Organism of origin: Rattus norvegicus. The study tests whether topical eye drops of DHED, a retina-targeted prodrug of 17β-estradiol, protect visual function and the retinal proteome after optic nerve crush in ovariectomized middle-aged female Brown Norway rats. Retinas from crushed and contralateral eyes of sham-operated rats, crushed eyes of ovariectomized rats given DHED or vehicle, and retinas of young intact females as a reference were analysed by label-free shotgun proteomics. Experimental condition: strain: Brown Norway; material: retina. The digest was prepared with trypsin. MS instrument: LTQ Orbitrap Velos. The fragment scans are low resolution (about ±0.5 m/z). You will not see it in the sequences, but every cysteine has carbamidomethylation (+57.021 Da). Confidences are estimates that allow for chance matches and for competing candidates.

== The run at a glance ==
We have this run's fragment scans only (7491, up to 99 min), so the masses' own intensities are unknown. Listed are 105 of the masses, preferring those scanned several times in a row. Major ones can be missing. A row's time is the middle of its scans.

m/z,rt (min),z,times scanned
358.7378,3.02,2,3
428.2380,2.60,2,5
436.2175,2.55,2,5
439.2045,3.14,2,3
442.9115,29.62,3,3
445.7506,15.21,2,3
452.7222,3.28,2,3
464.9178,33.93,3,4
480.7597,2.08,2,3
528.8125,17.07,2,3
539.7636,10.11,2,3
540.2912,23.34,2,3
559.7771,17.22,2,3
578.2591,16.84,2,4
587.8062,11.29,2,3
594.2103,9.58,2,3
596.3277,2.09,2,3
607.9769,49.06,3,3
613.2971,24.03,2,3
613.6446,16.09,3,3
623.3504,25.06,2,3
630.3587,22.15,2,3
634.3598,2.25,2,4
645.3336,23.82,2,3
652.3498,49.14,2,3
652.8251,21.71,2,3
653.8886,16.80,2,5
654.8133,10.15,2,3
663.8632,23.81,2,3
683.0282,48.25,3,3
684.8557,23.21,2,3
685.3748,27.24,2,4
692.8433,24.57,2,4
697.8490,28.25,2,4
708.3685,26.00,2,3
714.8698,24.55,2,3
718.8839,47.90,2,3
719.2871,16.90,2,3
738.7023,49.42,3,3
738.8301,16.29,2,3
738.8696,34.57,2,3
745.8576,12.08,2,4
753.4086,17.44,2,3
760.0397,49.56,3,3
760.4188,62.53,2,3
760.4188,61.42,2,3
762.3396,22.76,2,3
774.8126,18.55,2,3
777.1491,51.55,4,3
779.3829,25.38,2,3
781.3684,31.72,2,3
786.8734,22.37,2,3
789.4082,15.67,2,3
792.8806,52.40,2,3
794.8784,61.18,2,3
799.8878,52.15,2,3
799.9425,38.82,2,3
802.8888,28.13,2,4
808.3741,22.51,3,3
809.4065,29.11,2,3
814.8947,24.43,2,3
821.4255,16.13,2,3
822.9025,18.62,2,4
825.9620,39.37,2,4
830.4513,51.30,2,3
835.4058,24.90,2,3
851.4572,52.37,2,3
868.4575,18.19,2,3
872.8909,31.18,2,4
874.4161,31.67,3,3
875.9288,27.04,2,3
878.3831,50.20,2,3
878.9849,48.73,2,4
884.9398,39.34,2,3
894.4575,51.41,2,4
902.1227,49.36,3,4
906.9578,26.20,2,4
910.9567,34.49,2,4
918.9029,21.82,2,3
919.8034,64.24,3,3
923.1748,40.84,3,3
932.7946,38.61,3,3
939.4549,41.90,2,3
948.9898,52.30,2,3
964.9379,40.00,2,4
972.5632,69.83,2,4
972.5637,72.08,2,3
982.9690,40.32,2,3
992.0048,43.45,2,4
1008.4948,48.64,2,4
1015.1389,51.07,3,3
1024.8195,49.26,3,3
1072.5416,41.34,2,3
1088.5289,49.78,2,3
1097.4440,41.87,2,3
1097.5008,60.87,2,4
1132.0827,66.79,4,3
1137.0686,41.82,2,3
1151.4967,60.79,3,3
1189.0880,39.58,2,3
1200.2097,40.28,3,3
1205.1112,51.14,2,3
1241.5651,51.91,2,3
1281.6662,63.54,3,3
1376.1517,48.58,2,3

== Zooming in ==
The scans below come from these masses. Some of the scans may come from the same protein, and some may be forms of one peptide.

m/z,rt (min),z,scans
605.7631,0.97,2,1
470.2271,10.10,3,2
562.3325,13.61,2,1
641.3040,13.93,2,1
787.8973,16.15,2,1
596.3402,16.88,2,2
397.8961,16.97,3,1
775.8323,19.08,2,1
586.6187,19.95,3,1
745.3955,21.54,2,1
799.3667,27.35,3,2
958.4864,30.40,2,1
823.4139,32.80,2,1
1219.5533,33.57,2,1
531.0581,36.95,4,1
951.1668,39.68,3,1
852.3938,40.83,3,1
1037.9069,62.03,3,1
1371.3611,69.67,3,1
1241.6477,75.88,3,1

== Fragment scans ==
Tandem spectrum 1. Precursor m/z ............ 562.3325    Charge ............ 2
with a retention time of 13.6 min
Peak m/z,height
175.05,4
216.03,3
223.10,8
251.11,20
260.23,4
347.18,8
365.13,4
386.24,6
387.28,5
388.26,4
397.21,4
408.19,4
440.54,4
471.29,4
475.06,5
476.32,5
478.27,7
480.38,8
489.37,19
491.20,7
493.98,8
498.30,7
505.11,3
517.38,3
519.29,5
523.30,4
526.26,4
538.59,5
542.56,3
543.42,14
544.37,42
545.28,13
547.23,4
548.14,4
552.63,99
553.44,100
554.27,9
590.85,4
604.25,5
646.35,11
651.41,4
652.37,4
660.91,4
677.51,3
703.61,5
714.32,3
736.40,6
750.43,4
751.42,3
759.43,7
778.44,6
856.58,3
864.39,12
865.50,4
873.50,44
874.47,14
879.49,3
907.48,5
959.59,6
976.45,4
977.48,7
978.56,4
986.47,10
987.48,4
Match: HLNLSGNKIK (0.99)
Annotated peaks: 223.10 a2, 251.11 b2, 260.23 y2, 347.18 b3-H2O, 365.13 b3, 388.26 y3, 478.27 b4, 480.38 b9-H2O^2+, 489.37 b9^2+, 493.98 y9^2+, 547.23 b5-H2O, 553.44 precursor-H2O^2+, 604.25 b6-H2O, 646.35 y6, 736.40 b7, 759.43 y7, 864.39 b8, 865.50 b8 isotope, 873.50 y8, 874.47 y8 isotope, 959.59 b9-H2O, 977.48 b9, 978.56 b9 isotope, 986.47 y9, 987.48 y9 isotope

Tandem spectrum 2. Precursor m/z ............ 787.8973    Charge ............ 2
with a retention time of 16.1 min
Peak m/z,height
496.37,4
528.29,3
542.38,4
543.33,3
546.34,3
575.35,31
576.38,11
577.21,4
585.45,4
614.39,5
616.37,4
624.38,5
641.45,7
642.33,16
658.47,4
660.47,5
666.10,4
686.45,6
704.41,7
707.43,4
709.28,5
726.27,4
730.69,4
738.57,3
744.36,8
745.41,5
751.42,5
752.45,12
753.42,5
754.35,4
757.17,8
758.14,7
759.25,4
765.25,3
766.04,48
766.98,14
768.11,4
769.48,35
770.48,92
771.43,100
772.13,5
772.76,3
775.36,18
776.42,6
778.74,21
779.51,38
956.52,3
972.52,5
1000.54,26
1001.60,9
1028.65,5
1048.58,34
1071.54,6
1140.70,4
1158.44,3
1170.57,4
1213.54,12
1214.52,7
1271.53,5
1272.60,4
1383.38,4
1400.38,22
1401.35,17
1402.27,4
Match: TGSVGQNRAEASLER (0.98)
Annotated peaks: 575.35 y5, 576.38 y5 isotope, 686.45 y6-H2O, 704.41 y6, 775.36 y7, 776.42 y7 isotope, 778.74 precursor-H2O^2+, 972.52 a10, 1000.54 b10, 1001.60 b10 isotope, 1071.54 b11, 1213.54 y11-NH3, 1214.52 y11-NH3 isotope

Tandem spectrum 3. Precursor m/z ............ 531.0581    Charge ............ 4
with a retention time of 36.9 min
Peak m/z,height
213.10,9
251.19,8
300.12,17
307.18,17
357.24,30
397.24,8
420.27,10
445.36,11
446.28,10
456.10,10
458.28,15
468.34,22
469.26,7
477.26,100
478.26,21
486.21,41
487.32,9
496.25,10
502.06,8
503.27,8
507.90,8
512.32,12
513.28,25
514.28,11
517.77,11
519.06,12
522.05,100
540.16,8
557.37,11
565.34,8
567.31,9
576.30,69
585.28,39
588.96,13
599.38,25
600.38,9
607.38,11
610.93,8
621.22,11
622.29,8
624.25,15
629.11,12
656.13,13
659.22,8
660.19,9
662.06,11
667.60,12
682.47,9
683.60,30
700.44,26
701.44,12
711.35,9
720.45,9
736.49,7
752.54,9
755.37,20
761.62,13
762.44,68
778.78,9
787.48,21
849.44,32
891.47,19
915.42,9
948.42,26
Match: HLNLSGNKIKDLSTIEPLK with an M+1 precursor (0.99)
Annotated peaks: 251.19 b2, 357.24 y3, 486.21 y4, 487.32 y4 isotope, 507.90 b14^3+, 565.34 b5, 599.38 y5, 600.38 y5 isotope, 610.93 b11^2+, 629.11 y11^2+, 667.60 b12^2+, 700.44 y6, 701.44 y6 isotope, 736.49 b7, 752.54 b14-H2O^2+, 761.62 b14^2+, 778.78 y14^2+, 787.48 y7

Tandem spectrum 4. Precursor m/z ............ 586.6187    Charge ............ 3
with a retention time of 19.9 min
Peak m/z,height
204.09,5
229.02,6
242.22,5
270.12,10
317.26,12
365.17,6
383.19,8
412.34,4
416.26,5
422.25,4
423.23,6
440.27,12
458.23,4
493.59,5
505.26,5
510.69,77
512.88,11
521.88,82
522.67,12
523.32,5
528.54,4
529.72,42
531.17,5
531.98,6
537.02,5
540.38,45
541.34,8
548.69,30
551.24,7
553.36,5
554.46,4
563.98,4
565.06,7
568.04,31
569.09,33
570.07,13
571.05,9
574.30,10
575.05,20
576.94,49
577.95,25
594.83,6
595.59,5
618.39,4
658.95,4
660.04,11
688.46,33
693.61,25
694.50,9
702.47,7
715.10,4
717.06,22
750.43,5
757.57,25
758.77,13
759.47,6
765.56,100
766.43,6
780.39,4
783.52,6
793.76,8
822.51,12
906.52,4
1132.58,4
Match: GGGGPGGEQETQELASKR (0.99)
Annotated peaks: 229.02 b4, 365.17 b6-H2O, 383.19 b6, 416.26 y7^2+, 440.27 b7 or y11^3+, 510.69 y14^3+, 529.72 y15^3+, 531.17 y9^2+, 548.69 y16^3+, 551.24 b8-H2O, 568.04 y17^3+, 569.09 b8, 570.07 b8 isotope, 574.30 y5, 660.04 y11^2+, 688.46 y12^2+, 717.06 y13^2+, 765.56 y14^2+, 793.76 y15^2+, 822.51 y16^2+

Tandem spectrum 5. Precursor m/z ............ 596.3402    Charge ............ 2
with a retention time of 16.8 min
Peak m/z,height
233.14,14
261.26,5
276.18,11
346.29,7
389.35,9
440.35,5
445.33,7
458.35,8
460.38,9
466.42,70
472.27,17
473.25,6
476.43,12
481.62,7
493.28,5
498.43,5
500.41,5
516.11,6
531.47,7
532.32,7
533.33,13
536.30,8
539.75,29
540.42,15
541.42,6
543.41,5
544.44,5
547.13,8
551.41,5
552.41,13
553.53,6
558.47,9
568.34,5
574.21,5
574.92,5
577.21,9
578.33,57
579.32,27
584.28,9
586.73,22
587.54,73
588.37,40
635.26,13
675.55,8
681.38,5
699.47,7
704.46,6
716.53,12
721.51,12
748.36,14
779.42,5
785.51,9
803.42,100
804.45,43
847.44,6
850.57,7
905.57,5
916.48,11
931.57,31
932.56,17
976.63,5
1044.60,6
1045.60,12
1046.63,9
Match: IFKSQGAALEK (0.99)
Annotated peaks: 233.14 a2, 261.26 b2, 276.18 y2, 389.35 y3 or b3, 458.35 b4-H2O, 460.38 y4, 466.42 y9^2+, 476.43 b4, 539.75 y10^2+, 587.54 precursor-H2O^2+, 588.37 y6, 699.47 y7-NH3, 704.46 a7, 716.53 y7, 785.51 b8-H2O or y8-H2O, 803.42 y8, 804.45 y8 isotope, 916.48 b9, 931.57 y9, 932.56 y9 isotope, 1045.60 b10, 1046.63 b10 isotope

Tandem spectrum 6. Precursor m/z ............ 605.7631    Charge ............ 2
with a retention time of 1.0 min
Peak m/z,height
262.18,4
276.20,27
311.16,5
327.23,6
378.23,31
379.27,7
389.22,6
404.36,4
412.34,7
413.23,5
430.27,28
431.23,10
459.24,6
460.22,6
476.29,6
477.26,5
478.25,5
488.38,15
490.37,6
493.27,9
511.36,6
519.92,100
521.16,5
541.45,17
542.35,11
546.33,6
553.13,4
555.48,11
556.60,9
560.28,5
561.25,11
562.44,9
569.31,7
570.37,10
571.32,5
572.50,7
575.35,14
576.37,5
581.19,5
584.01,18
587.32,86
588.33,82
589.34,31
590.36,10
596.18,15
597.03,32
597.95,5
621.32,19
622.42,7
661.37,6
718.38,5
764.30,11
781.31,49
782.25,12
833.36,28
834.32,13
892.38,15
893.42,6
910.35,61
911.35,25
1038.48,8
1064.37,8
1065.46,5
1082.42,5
Match: TAKECGADCAK (0.99)
Annotated peaks: 311.16 y6^2+, 378.23 y3, 379.27 y3 isotope, 412.34 b4-H2O, 430.27 b4, 431.23 b4 isotope, 476.29 y4-NH3, 493.27 y4, 519.92 y9^2+, 555.48 y10^2+, 597.03 precursor-H2O^2+, 621.32 y6, 622.42 y6 isotope, 718.38 b7, 764.30 y7-NH3, 781.31 y7, 782.25 y7 isotope, 833.36 b8, 834.32 b8 isotope, 892.38 y8-H2O, 910.35 y8, 911.35 y8 isotope, 1038.48 y9, 1064.37 b10, 1065.46 b10 isotope

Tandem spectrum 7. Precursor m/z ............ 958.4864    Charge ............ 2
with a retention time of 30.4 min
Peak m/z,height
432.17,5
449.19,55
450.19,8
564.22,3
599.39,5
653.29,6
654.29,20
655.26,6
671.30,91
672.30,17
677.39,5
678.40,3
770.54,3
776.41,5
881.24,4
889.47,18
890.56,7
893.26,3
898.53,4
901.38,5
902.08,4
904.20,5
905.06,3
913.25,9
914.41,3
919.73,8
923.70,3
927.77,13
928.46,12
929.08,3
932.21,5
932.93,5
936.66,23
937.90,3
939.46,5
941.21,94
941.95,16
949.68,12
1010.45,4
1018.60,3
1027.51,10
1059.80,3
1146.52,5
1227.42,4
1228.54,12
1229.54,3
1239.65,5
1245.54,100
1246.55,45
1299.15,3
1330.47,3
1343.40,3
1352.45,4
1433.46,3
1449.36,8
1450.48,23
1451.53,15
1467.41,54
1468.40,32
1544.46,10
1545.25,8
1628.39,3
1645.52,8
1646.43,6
Match: NRTPSDVKELVLDNCR (0.99)
Annotated peaks: 432.17 y3-NH3, 449.19 y3, 450.19 y3 isotope, 564.22 y4, 653.29 b6-H2O, 654.29 b6-NH3, 655.26 b6-NH3 isotope, 671.30 b6, 672.30 b6 isotope, 677.39 y5, 678.40 y5 isotope, 770.54 b7, 776.41 y6, 889.47 y7, 890.56 y7 isotope, 898.53 b8, 949.68 precursor-H2O^2+, 1010.45 b9-NH3, 1018.60 y8, 1027.51 b9, 1146.52 y9, 1228.54 y10-NH3, 1229.54 y10-NH3 isotope, 1239.65 b11, 1245.54 y10, 1246.55 y10 isotope, 1645.52 y14, 1646.43 y14 isotope

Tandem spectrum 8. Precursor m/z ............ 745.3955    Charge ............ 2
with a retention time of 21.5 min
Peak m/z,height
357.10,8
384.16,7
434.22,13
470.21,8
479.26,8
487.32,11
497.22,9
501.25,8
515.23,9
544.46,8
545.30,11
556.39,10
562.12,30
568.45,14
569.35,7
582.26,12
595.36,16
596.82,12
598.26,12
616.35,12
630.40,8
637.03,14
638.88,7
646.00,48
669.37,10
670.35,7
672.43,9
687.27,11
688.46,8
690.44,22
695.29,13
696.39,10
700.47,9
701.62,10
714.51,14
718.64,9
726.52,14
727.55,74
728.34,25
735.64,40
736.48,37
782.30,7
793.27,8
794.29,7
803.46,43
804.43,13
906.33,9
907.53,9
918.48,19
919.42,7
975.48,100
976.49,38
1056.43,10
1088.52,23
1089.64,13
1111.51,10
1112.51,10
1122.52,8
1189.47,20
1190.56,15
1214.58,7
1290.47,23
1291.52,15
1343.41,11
Match: AQTTLGDLKQSAEK (0.99)
Annotated peaks: 384.16 b4-H2O, 434.22 y4, 487.32 a5, 497.22 b5-H2O, 515.23 b5, 545.30 y5-NH3 or y10^2+, 562.12 y5, 595.36 y11^2+, 646.00 y12^2+, 669.37 b7-H2O, 672.43 b13^2+ or y6-H2O, 687.27 b7, 690.44 y6, 782.30 b8-H2O, 803.46 y7, 804.43 y7 isotope, 918.48 y8, 919.42 y8 isotope, 975.48 y9, 976.49 y9 isotope, 1056.43 b10, 1088.52 y10, 1089.64 y10 isotope, 1189.47 y11, 1190.56 y11 isotope, 1214.58 b12

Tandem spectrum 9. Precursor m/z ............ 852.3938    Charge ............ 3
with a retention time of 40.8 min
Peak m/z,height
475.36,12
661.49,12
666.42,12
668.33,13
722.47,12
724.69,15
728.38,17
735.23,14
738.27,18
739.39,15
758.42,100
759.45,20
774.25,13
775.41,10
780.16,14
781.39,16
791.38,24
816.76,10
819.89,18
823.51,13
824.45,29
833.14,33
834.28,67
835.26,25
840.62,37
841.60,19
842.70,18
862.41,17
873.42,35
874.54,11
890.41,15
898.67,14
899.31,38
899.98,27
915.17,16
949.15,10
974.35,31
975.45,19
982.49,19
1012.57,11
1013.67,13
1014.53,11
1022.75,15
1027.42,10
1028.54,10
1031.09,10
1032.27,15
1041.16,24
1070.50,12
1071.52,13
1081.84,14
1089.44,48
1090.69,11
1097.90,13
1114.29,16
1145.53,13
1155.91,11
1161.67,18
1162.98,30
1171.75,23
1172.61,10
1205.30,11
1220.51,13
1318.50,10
Match: LVDAICDKMSDSMDTDPSVLGASK (0.99)
Annotated peaks: 475.36 y5, 661.49 y7, 668.33 b12^2+, 758.42 y8, 759.45 y8 isotope, 791.38 b14^2+, 873.42 y9, 874.54 y9 isotope, 899.31 b16^2+, 974.35 y10, 975.45 y10 isotope, 1022.75 y19^2+, 1041.16 b19^2+, 1089.44 y11, 1161.67 b22^2+, 1205.30 b23^2+, 1220.51 y12

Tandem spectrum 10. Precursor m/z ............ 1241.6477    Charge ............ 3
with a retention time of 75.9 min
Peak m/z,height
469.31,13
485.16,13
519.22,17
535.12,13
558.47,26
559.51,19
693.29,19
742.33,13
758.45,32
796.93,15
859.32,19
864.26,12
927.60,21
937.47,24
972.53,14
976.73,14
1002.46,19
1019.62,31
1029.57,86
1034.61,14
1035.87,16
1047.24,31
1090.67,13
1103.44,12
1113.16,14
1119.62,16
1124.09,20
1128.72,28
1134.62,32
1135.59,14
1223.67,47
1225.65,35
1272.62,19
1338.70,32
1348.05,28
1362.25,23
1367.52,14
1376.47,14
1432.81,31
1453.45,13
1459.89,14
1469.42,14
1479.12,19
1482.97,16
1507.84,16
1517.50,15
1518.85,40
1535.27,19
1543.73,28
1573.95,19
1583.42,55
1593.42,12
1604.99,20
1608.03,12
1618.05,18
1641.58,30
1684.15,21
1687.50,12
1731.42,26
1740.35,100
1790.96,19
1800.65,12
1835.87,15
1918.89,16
Match: SIEGKIEGLTDEFEELEFLSTINVGLTSISNLPK (0.90)
Annotated peaks: 558.47 y5, 758.45 y7, 859.32 y8, 927.60 b9, 972.53 y9, 1029.57 y10, 1090.67 b19^2+, 1113.16 y30^3+, 1128.72 y11, 1272.62 b12, 1338.70 b24-H2O^2+ or y13-NH3, 1348.05 b24^2+ or y24^2+, 1376.47 b25^2+, 1432.81 b26^2+, 1543.73 y15, 1583.42 b29^2+, 1604.99 y29^2+, 1618.05 b30-H2O^2+, 1684.15 b31^2+, 1731.42 b32-H2O^2+, 1740.35 b32^2+, 1790.96 b16

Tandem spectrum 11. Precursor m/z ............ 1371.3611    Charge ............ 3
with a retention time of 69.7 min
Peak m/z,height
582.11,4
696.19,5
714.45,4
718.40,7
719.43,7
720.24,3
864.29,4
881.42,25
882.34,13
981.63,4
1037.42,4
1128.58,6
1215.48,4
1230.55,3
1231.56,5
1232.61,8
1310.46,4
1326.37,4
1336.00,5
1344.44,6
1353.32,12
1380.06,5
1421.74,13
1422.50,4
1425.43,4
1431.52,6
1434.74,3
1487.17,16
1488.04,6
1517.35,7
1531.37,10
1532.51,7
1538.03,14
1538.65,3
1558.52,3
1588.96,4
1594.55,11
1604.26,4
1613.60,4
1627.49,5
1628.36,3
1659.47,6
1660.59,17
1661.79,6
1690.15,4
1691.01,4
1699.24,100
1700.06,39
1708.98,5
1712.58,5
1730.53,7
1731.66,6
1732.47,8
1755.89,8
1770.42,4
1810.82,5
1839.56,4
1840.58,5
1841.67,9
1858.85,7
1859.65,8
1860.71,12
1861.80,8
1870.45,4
Match: NGSITQIPILTMPNDDITHPIPDLTGYITEGQIYVDR with an M+1 precursor (0.40)
Annotated peaks: 714.45 b7, 1421.74 y25^2+, 1487.17 y26^2+, 1538.03 y27^2+, 1594.55 y28^2+, 1699.24 y30^2+, 1755.89 y31^2+, 1870.45 y33^2+

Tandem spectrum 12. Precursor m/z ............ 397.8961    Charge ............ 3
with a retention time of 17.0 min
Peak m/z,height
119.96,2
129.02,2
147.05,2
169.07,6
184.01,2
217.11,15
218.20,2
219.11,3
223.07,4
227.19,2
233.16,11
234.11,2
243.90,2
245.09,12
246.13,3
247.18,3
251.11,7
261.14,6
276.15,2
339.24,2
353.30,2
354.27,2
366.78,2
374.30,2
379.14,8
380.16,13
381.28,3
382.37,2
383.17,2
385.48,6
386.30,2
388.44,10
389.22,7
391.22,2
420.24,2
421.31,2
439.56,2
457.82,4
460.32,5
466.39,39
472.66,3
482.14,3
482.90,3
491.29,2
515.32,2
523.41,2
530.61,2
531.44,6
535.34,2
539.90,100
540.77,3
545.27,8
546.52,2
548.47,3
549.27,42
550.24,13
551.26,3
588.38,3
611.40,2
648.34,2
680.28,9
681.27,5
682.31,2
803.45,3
The same neutral mass as scan 5, in a different charge state and at about the same time. Shared peaks include that scan's b2, y4, y6, y9^2+ and y10^2+.
Match: IFKSQGAALEK (0.99)
Annotated peaks: 147.05 y1, 233.16 a2, 261.14 b2, 460.32 y4, 466.39 y9^2+, 539.90 y10^2+, 588.38 y6

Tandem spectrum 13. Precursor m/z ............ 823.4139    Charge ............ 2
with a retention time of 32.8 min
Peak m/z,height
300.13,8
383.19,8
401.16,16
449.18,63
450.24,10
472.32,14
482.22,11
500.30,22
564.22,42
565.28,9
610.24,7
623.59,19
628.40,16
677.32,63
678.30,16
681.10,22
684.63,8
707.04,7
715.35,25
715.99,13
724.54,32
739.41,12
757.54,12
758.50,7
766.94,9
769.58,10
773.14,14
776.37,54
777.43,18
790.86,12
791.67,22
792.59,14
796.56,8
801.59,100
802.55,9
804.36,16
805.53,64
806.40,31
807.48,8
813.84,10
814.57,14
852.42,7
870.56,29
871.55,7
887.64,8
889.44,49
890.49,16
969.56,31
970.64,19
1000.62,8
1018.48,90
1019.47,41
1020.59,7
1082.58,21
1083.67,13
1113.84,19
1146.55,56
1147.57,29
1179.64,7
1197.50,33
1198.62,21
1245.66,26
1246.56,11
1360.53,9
Relative to scan 7, this peptide measures about 270.14 Da lighter. Shared peaks include scan 7's y3, y4, y5, y6, y7, y8, y9 and y10. Shifted by that mass: scan 7's b6 to 401.16 (b4 here), b7 to 500.30 (b5 here), b8 to 628.40 (b6 here), b11 to 969.56 (b9 here).
Match: TPSDVKELVLDNCR (0.99)
Annotated peaks: 383.19 b4-H2O, 401.16 b4, 449.18 y3, 450.24 y3 isotope, 472.32 a5, 482.22 b5-H2O, 500.30 b5, 564.22 y4, 565.28 y4 isotope, 610.24 b6-H2O, 623.59 y10^2+, 628.40 b6, 677.32 y5, 678.30 y5 isotope, 681.10 y11^2+, 724.54 y12^2+, 739.41 b7-H2O, 773.14 y13^2+, 776.37 y6, 777.43 y6 isotope, 814.57 precursor-H2O^2+, 852.42 b8-H2O, 870.56 b8, 889.44 y7, 890.49 y7 isotope, 969.56 b9, 970.64 b9 isotope, 1018.48 y8, 1019.47 y8 isotope, 1082.58 b10, 1083.67 b10 isotope, 1146.55 y9, 1147.57 y9 isotope, 1179.64 b11-H2O, 1197.50 b11, 1198.62 b11 isotope, 1245.66 y10, 1246.56 y10 isotope

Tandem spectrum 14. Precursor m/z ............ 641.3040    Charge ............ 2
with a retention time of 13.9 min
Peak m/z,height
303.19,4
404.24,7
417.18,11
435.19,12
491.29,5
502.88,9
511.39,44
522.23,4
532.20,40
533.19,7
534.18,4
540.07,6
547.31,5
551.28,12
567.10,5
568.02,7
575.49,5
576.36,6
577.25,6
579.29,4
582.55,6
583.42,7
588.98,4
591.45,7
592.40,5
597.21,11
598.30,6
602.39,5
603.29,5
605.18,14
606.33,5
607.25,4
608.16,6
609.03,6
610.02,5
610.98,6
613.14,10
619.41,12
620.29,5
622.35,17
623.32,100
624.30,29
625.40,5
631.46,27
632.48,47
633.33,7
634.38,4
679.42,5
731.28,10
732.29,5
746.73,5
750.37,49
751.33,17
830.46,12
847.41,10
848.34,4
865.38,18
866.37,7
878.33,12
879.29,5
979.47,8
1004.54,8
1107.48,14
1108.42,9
Match: MERDAQFTQR (0.99)
Annotated peaks: 303.19 y2, 404.24 y3, 417.18 b3, 511.39 y8^2+, 532.20 b4, 551.28 y4, 632.48 precursor-H2O^2+, 679.42 y5, 731.28 b6, 750.37 y6, 751.33 y6 isotope, 847.41 y7-H2O, 865.38 y7, 866.37 y7 isotope, 878.33 b7, 879.29 b7 isotope, 979.47 b8, 1004.54 y8-NH3, 1107.48 b9, 1108.42 b9 isotope

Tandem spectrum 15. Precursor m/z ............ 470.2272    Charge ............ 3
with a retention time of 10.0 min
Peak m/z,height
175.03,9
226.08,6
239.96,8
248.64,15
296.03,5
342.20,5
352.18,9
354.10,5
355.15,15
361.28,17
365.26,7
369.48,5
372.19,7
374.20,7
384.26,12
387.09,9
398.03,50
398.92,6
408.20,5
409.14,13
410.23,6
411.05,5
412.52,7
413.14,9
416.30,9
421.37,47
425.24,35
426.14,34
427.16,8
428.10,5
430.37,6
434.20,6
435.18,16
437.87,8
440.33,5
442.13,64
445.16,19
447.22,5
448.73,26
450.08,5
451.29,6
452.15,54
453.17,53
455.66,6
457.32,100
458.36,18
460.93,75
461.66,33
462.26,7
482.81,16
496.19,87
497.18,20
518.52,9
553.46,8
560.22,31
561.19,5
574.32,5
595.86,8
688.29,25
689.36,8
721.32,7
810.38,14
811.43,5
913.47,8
Match: HRSDPQQDAAQR (0.99)
Annotated peaks: 175.03 y1, 248.64 b4^2+, 352.18 b6-H2O^2+, 361.28 b6^2+, 374.20 y3, 409.14 y7^2+, 416.30 b7-H2O^2+, 425.24 b7^2+, 445.16 y4, 457.32 y8^2+, 482.81 b8^2+, 496.19 b4, 497.18 b4 isotope, 518.52 b9^2+, 560.22 y5, 561.19 y5 isotope, 688.29 y6, 689.36 y6 isotope, 721.32 b6, 913.47 y8

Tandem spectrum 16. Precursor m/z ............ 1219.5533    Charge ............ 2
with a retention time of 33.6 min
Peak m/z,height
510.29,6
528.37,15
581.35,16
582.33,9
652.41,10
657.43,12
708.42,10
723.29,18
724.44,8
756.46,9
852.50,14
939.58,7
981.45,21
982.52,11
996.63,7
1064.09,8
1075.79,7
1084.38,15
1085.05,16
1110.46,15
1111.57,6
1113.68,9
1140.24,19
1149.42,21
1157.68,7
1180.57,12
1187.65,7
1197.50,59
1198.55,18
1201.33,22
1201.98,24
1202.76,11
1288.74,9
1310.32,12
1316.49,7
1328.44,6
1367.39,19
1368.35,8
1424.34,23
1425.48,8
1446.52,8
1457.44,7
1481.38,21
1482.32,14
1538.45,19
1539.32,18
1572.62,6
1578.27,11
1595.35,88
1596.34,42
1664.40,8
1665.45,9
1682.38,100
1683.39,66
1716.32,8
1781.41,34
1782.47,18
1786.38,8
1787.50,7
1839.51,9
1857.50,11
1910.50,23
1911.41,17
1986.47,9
Match: [+42.0106]-VEKEEVSGGGGGISEEEAAQYDR (0.99)
Annotated peaks: 510.29 b4-H2O, 723.29 y6, 724.44 y6 isotope, 981.45 y8, 982.52 y8 isotope, 1084.38 y21^2+, 1110.46 y9 or b12-H2O, 1197.50 y10, 1198.55 y10 isotope, 1310.32 y11, 1328.44 b14, 1367.39 y12, 1368.35 y12 isotope, 1424.34 y13, 1425.48 y13 isotope, 1457.44 b15, 1481.38 y14, 1482.32 y14 isotope, 1538.45 y15, 1539.32 y15 isotope, 1595.35 y16, 1596.34 y16 isotope, 1682.38 y17, 1683.39 y17 isotope, 1781.41 y18, 1782.47 y18 isotope, 1786.38 b18, 1787.50 b18 isotope, 1839.51 b19-H2O, 1857.50 b19, 1910.50 y19, 1911.41 y19 isotope

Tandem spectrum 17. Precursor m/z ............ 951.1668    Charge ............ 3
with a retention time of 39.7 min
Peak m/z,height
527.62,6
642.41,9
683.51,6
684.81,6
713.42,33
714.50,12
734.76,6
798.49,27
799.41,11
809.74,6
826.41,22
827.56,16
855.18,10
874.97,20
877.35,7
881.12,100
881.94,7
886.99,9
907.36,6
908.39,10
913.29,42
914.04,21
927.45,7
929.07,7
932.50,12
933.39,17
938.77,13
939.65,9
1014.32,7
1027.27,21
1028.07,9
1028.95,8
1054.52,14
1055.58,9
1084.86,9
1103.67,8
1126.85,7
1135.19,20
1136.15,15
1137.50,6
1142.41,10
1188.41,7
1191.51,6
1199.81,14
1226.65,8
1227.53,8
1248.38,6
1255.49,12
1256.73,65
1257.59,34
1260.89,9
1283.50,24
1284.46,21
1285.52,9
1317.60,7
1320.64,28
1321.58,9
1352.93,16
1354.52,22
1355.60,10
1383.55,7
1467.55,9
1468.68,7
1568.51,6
Match: LPKNETDESQIQLAGGDVELPRELAK with an M+1 precursor (0.99)
Annotated peaks: 527.62 y9^2+, 642.41 y12^2+ or y18^3+, 713.42 y6, 714.50 y6 isotope, 798.49 y15^2+ or b7, 826.41 y7, 855.18 y16^2+, 881.12 y24^3+, 913.29 y25^3+, 927.45 b8, 1014.32 b9, 1027.27 y19^2+, 1054.52 y9, 1055.58 y9 isotope, 1084.86 y20^2+, 1135.19 y21^2+, 1142.41 b10, 1199.81 y22^2+, 1226.65 y11, 1255.49 b11, 1256.73 y23^2+, 1260.89 b23^2+, 1283.50 y12, 1284.46 y12 isotope, 1320.64 y24^2+, 1352.93 b25^2+, 1354.52 y13, 1355.60 y13 isotope, 1383.55 b12, 1467.55 y14, 1468.68 y14 isotope

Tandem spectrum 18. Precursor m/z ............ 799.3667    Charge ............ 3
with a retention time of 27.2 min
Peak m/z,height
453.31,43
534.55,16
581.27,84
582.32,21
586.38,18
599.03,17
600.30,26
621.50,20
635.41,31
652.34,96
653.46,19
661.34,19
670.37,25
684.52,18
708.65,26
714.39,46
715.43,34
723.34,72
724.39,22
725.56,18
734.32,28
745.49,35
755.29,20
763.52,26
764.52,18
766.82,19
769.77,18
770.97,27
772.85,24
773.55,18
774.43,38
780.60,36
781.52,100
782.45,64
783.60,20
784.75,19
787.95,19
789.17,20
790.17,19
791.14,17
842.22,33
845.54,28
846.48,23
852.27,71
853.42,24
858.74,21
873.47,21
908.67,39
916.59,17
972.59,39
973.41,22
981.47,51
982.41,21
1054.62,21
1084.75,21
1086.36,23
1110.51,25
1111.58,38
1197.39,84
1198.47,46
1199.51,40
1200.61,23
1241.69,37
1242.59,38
Against scan 16, the neutral mass is about 42.01 Da lighter. The peaks in common include scan 16's y6, y8, y10 and y21^2+.
Match: VEKEEVSGGGGGISEEEAAQYDR (0.99)
Annotated peaks: 453.31 y3, 581.27 y4, 582.32 y4 isotope, 600.30 b13^2+, 652.34 y5, 653.46 y5 isotope, 684.52 y12^2+, 708.65 b15^2+, 714.39 b6, 723.34 y6, 724.39 y6 isotope, 769.77 y15^2+, 772.85 b16^2+, 842.22 y17^2+, 852.27 y7, 853.42 y7 isotope, 908.67 b19^2+, 972.59 b20^2+ or b10, 981.47 y8, 982.41 y8 isotope, 1084.75 y21^2+, 1086.36 b12, 1110.51 y9, 1111.58 b22^2+, 1197.39 y10, 1198.47 y10 isotope

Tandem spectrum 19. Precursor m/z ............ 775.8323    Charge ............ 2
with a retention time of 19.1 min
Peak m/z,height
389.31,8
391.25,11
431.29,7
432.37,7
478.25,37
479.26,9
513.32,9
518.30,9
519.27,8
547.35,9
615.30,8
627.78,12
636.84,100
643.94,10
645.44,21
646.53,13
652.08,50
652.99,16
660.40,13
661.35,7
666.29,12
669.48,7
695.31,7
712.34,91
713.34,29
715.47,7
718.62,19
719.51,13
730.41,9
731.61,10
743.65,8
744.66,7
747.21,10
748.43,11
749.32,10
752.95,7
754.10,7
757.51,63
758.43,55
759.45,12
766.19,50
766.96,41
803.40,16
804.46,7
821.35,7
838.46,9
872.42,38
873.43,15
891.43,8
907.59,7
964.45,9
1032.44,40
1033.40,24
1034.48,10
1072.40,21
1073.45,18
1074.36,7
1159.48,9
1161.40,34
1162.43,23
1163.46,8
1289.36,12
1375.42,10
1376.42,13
Match: LFQECCPHSTDR with an M+1 precursor (0.90)
Annotated peaks: 389.31 b3, 391.25 y3, 478.25 y4, 479.26 y4 isotope, 518.30 b4, 615.30 y5, 645.44 y10^2+, 660.40 b5-H2O, 695.31 y6-NH3, 712.34 y6, 713.34 y6 isotope, 766.19 precursor-H2O^2+, 821.35 b6-NH3, 838.46 b6, 872.42 y7, 873.43 y7 isotope, 1032.44 y8, 1033.40 y8 isotope, 1072.40 b8, 1073.45 b8 isotope, 1159.48 b9, 1161.40 y9, 1162.43 y9 isotope, 1375.42 b11

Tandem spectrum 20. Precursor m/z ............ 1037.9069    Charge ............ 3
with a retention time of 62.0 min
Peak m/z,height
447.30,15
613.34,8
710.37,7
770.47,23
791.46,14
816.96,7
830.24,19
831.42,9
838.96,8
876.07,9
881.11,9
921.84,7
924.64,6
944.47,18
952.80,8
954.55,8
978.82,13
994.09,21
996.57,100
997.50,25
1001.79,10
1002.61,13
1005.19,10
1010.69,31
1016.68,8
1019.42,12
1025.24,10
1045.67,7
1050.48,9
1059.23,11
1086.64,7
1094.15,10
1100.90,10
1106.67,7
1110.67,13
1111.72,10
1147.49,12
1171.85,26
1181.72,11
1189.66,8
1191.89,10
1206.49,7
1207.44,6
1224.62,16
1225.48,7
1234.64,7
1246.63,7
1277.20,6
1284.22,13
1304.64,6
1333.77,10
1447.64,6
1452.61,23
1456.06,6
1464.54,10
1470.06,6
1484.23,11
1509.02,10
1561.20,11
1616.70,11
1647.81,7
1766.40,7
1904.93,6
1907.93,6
Match: IAIQHLDKISDNVLVDINNPEPLIQTAK (0.90)
Annotated peaks: 447.30 y4, 770.47 y7, 791.46 b7, 944.47 b17^2+, 996.57 y9, 997.50 y9 isotope, 1001.79 b18^2+, 1110.67 y10, 1111.72 y10 isotope, 1171.85 b21^2+, 1224.62 y11, 1225.48 y11 isotope, 1234.64 b11, 1464.54 y26^2+

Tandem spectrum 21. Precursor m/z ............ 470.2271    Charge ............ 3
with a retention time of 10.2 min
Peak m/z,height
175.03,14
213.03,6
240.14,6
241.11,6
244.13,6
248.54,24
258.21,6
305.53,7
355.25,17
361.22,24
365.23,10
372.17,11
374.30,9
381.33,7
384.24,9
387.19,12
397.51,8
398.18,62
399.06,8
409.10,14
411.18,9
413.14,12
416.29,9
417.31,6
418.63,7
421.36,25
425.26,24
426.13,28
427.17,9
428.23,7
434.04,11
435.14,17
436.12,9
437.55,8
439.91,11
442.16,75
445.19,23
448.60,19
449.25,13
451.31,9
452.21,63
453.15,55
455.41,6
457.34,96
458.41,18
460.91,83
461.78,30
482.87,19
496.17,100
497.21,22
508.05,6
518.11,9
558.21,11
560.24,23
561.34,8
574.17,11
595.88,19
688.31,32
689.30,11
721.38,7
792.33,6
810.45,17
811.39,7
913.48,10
Same precursor as scan 15 and at about the same time. Shared peaks include scan 15's b9^2+, y1, y3, y4, y5, y6, y8 and y8^2+.
Match: HRSDPQQDAAQR (0.99)
Annotated peaks: 175.03 y1, 248.54 b4^2+, 361.22 b6^2+, 374.30 y3, 416.29 b7-H2O^2+, 425.26 b7^2+, 445.19 y4, 457.34 y8^2+, 482.87 b8^2+, 496.17 b4, 497.21 b4 isotope, 518.11 b9^2+, 558.21 y10^2+, 560.24 y5, 561.34 y5 isotope, 688.31 y6, 689.30 y6 isotope, 721.38 b6, 913.48 y8

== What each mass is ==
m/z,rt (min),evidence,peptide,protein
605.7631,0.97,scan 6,TAKECGADCAK,Nans
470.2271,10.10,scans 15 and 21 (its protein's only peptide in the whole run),HRSDPQQDAAQR,Cabp4 (rests on one peptide)
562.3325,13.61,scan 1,HLNLSGNKIK,Anp32a
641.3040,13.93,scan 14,MERDAQFTQR,Cplx3
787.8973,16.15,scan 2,TGSVGQNRAEASLER,Sae1
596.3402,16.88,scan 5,IFKSQGAALEK,Mdh1
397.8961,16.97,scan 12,IFKSQGAALEK,Mdh1
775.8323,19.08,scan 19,LFQECCPHSTDR with an M+1 precursor,Hnrnpk
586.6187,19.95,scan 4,GGGGPGGEQETQELASKR,Purb
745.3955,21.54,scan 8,AQTTLGDLKQSAEK,Cplx3
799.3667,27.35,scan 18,VEKEEVSGGGGGISEEEAAQYDR,Sae1
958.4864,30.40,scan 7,NRTPSDVKELVLDNCR,Anp32a
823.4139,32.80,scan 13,TPSDVKELVLDNCR,Anp32a
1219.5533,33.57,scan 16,[+42.0106]-VEKEEVSGGGGGISEEEAAQYDR,Sae1
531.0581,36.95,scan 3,HLNLSGNKIKDLSTIEPLK with an M+1 precursor,Anp32a
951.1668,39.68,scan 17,LPKNETDESQIQLAGGDVELPRELAK with an M+1 precursor,Cplx3
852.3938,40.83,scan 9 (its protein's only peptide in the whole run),LVDAICDKMSDSMDTDPSVLGASK,Rab3b (rests on one peptide)
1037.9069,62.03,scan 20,IAIQHLDKISDNVLVDINNPEPLIQTAK,Cct5
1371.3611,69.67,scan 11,NGSITQIPILTMPNDDITHPIPDLTGYITEGQIYVDR with an M+1 precursor (only a guess),"Atp6v1b2, if the peptide is right"
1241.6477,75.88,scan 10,SIEGKIEGLTDEFEELEFLSTINVGLTSISNLPK,Anp32a

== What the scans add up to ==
- Scans 1, 3, 7, 10 and 13: 5 peptides of Acidic leucine-rich nuclear phosphoprotein 32 family member A (Anp32a, P49911). These scans cover residues 13-62 and 92-110 of its 247 residues.
- Scans 2, 16 and 18: 2 peptides of SUMO-activating enzyme subunit 1 (Sae1, Q6AXQ0). These scans cover residues 2-24 and 87-101 of its 349 residues.
- Scans 8, 14 and 17: 3 peptides of Complexin 3 (Cplx3, D4ABY0). These scans cover residues 56-65, 82-107 and 141-154 of its 158 residues.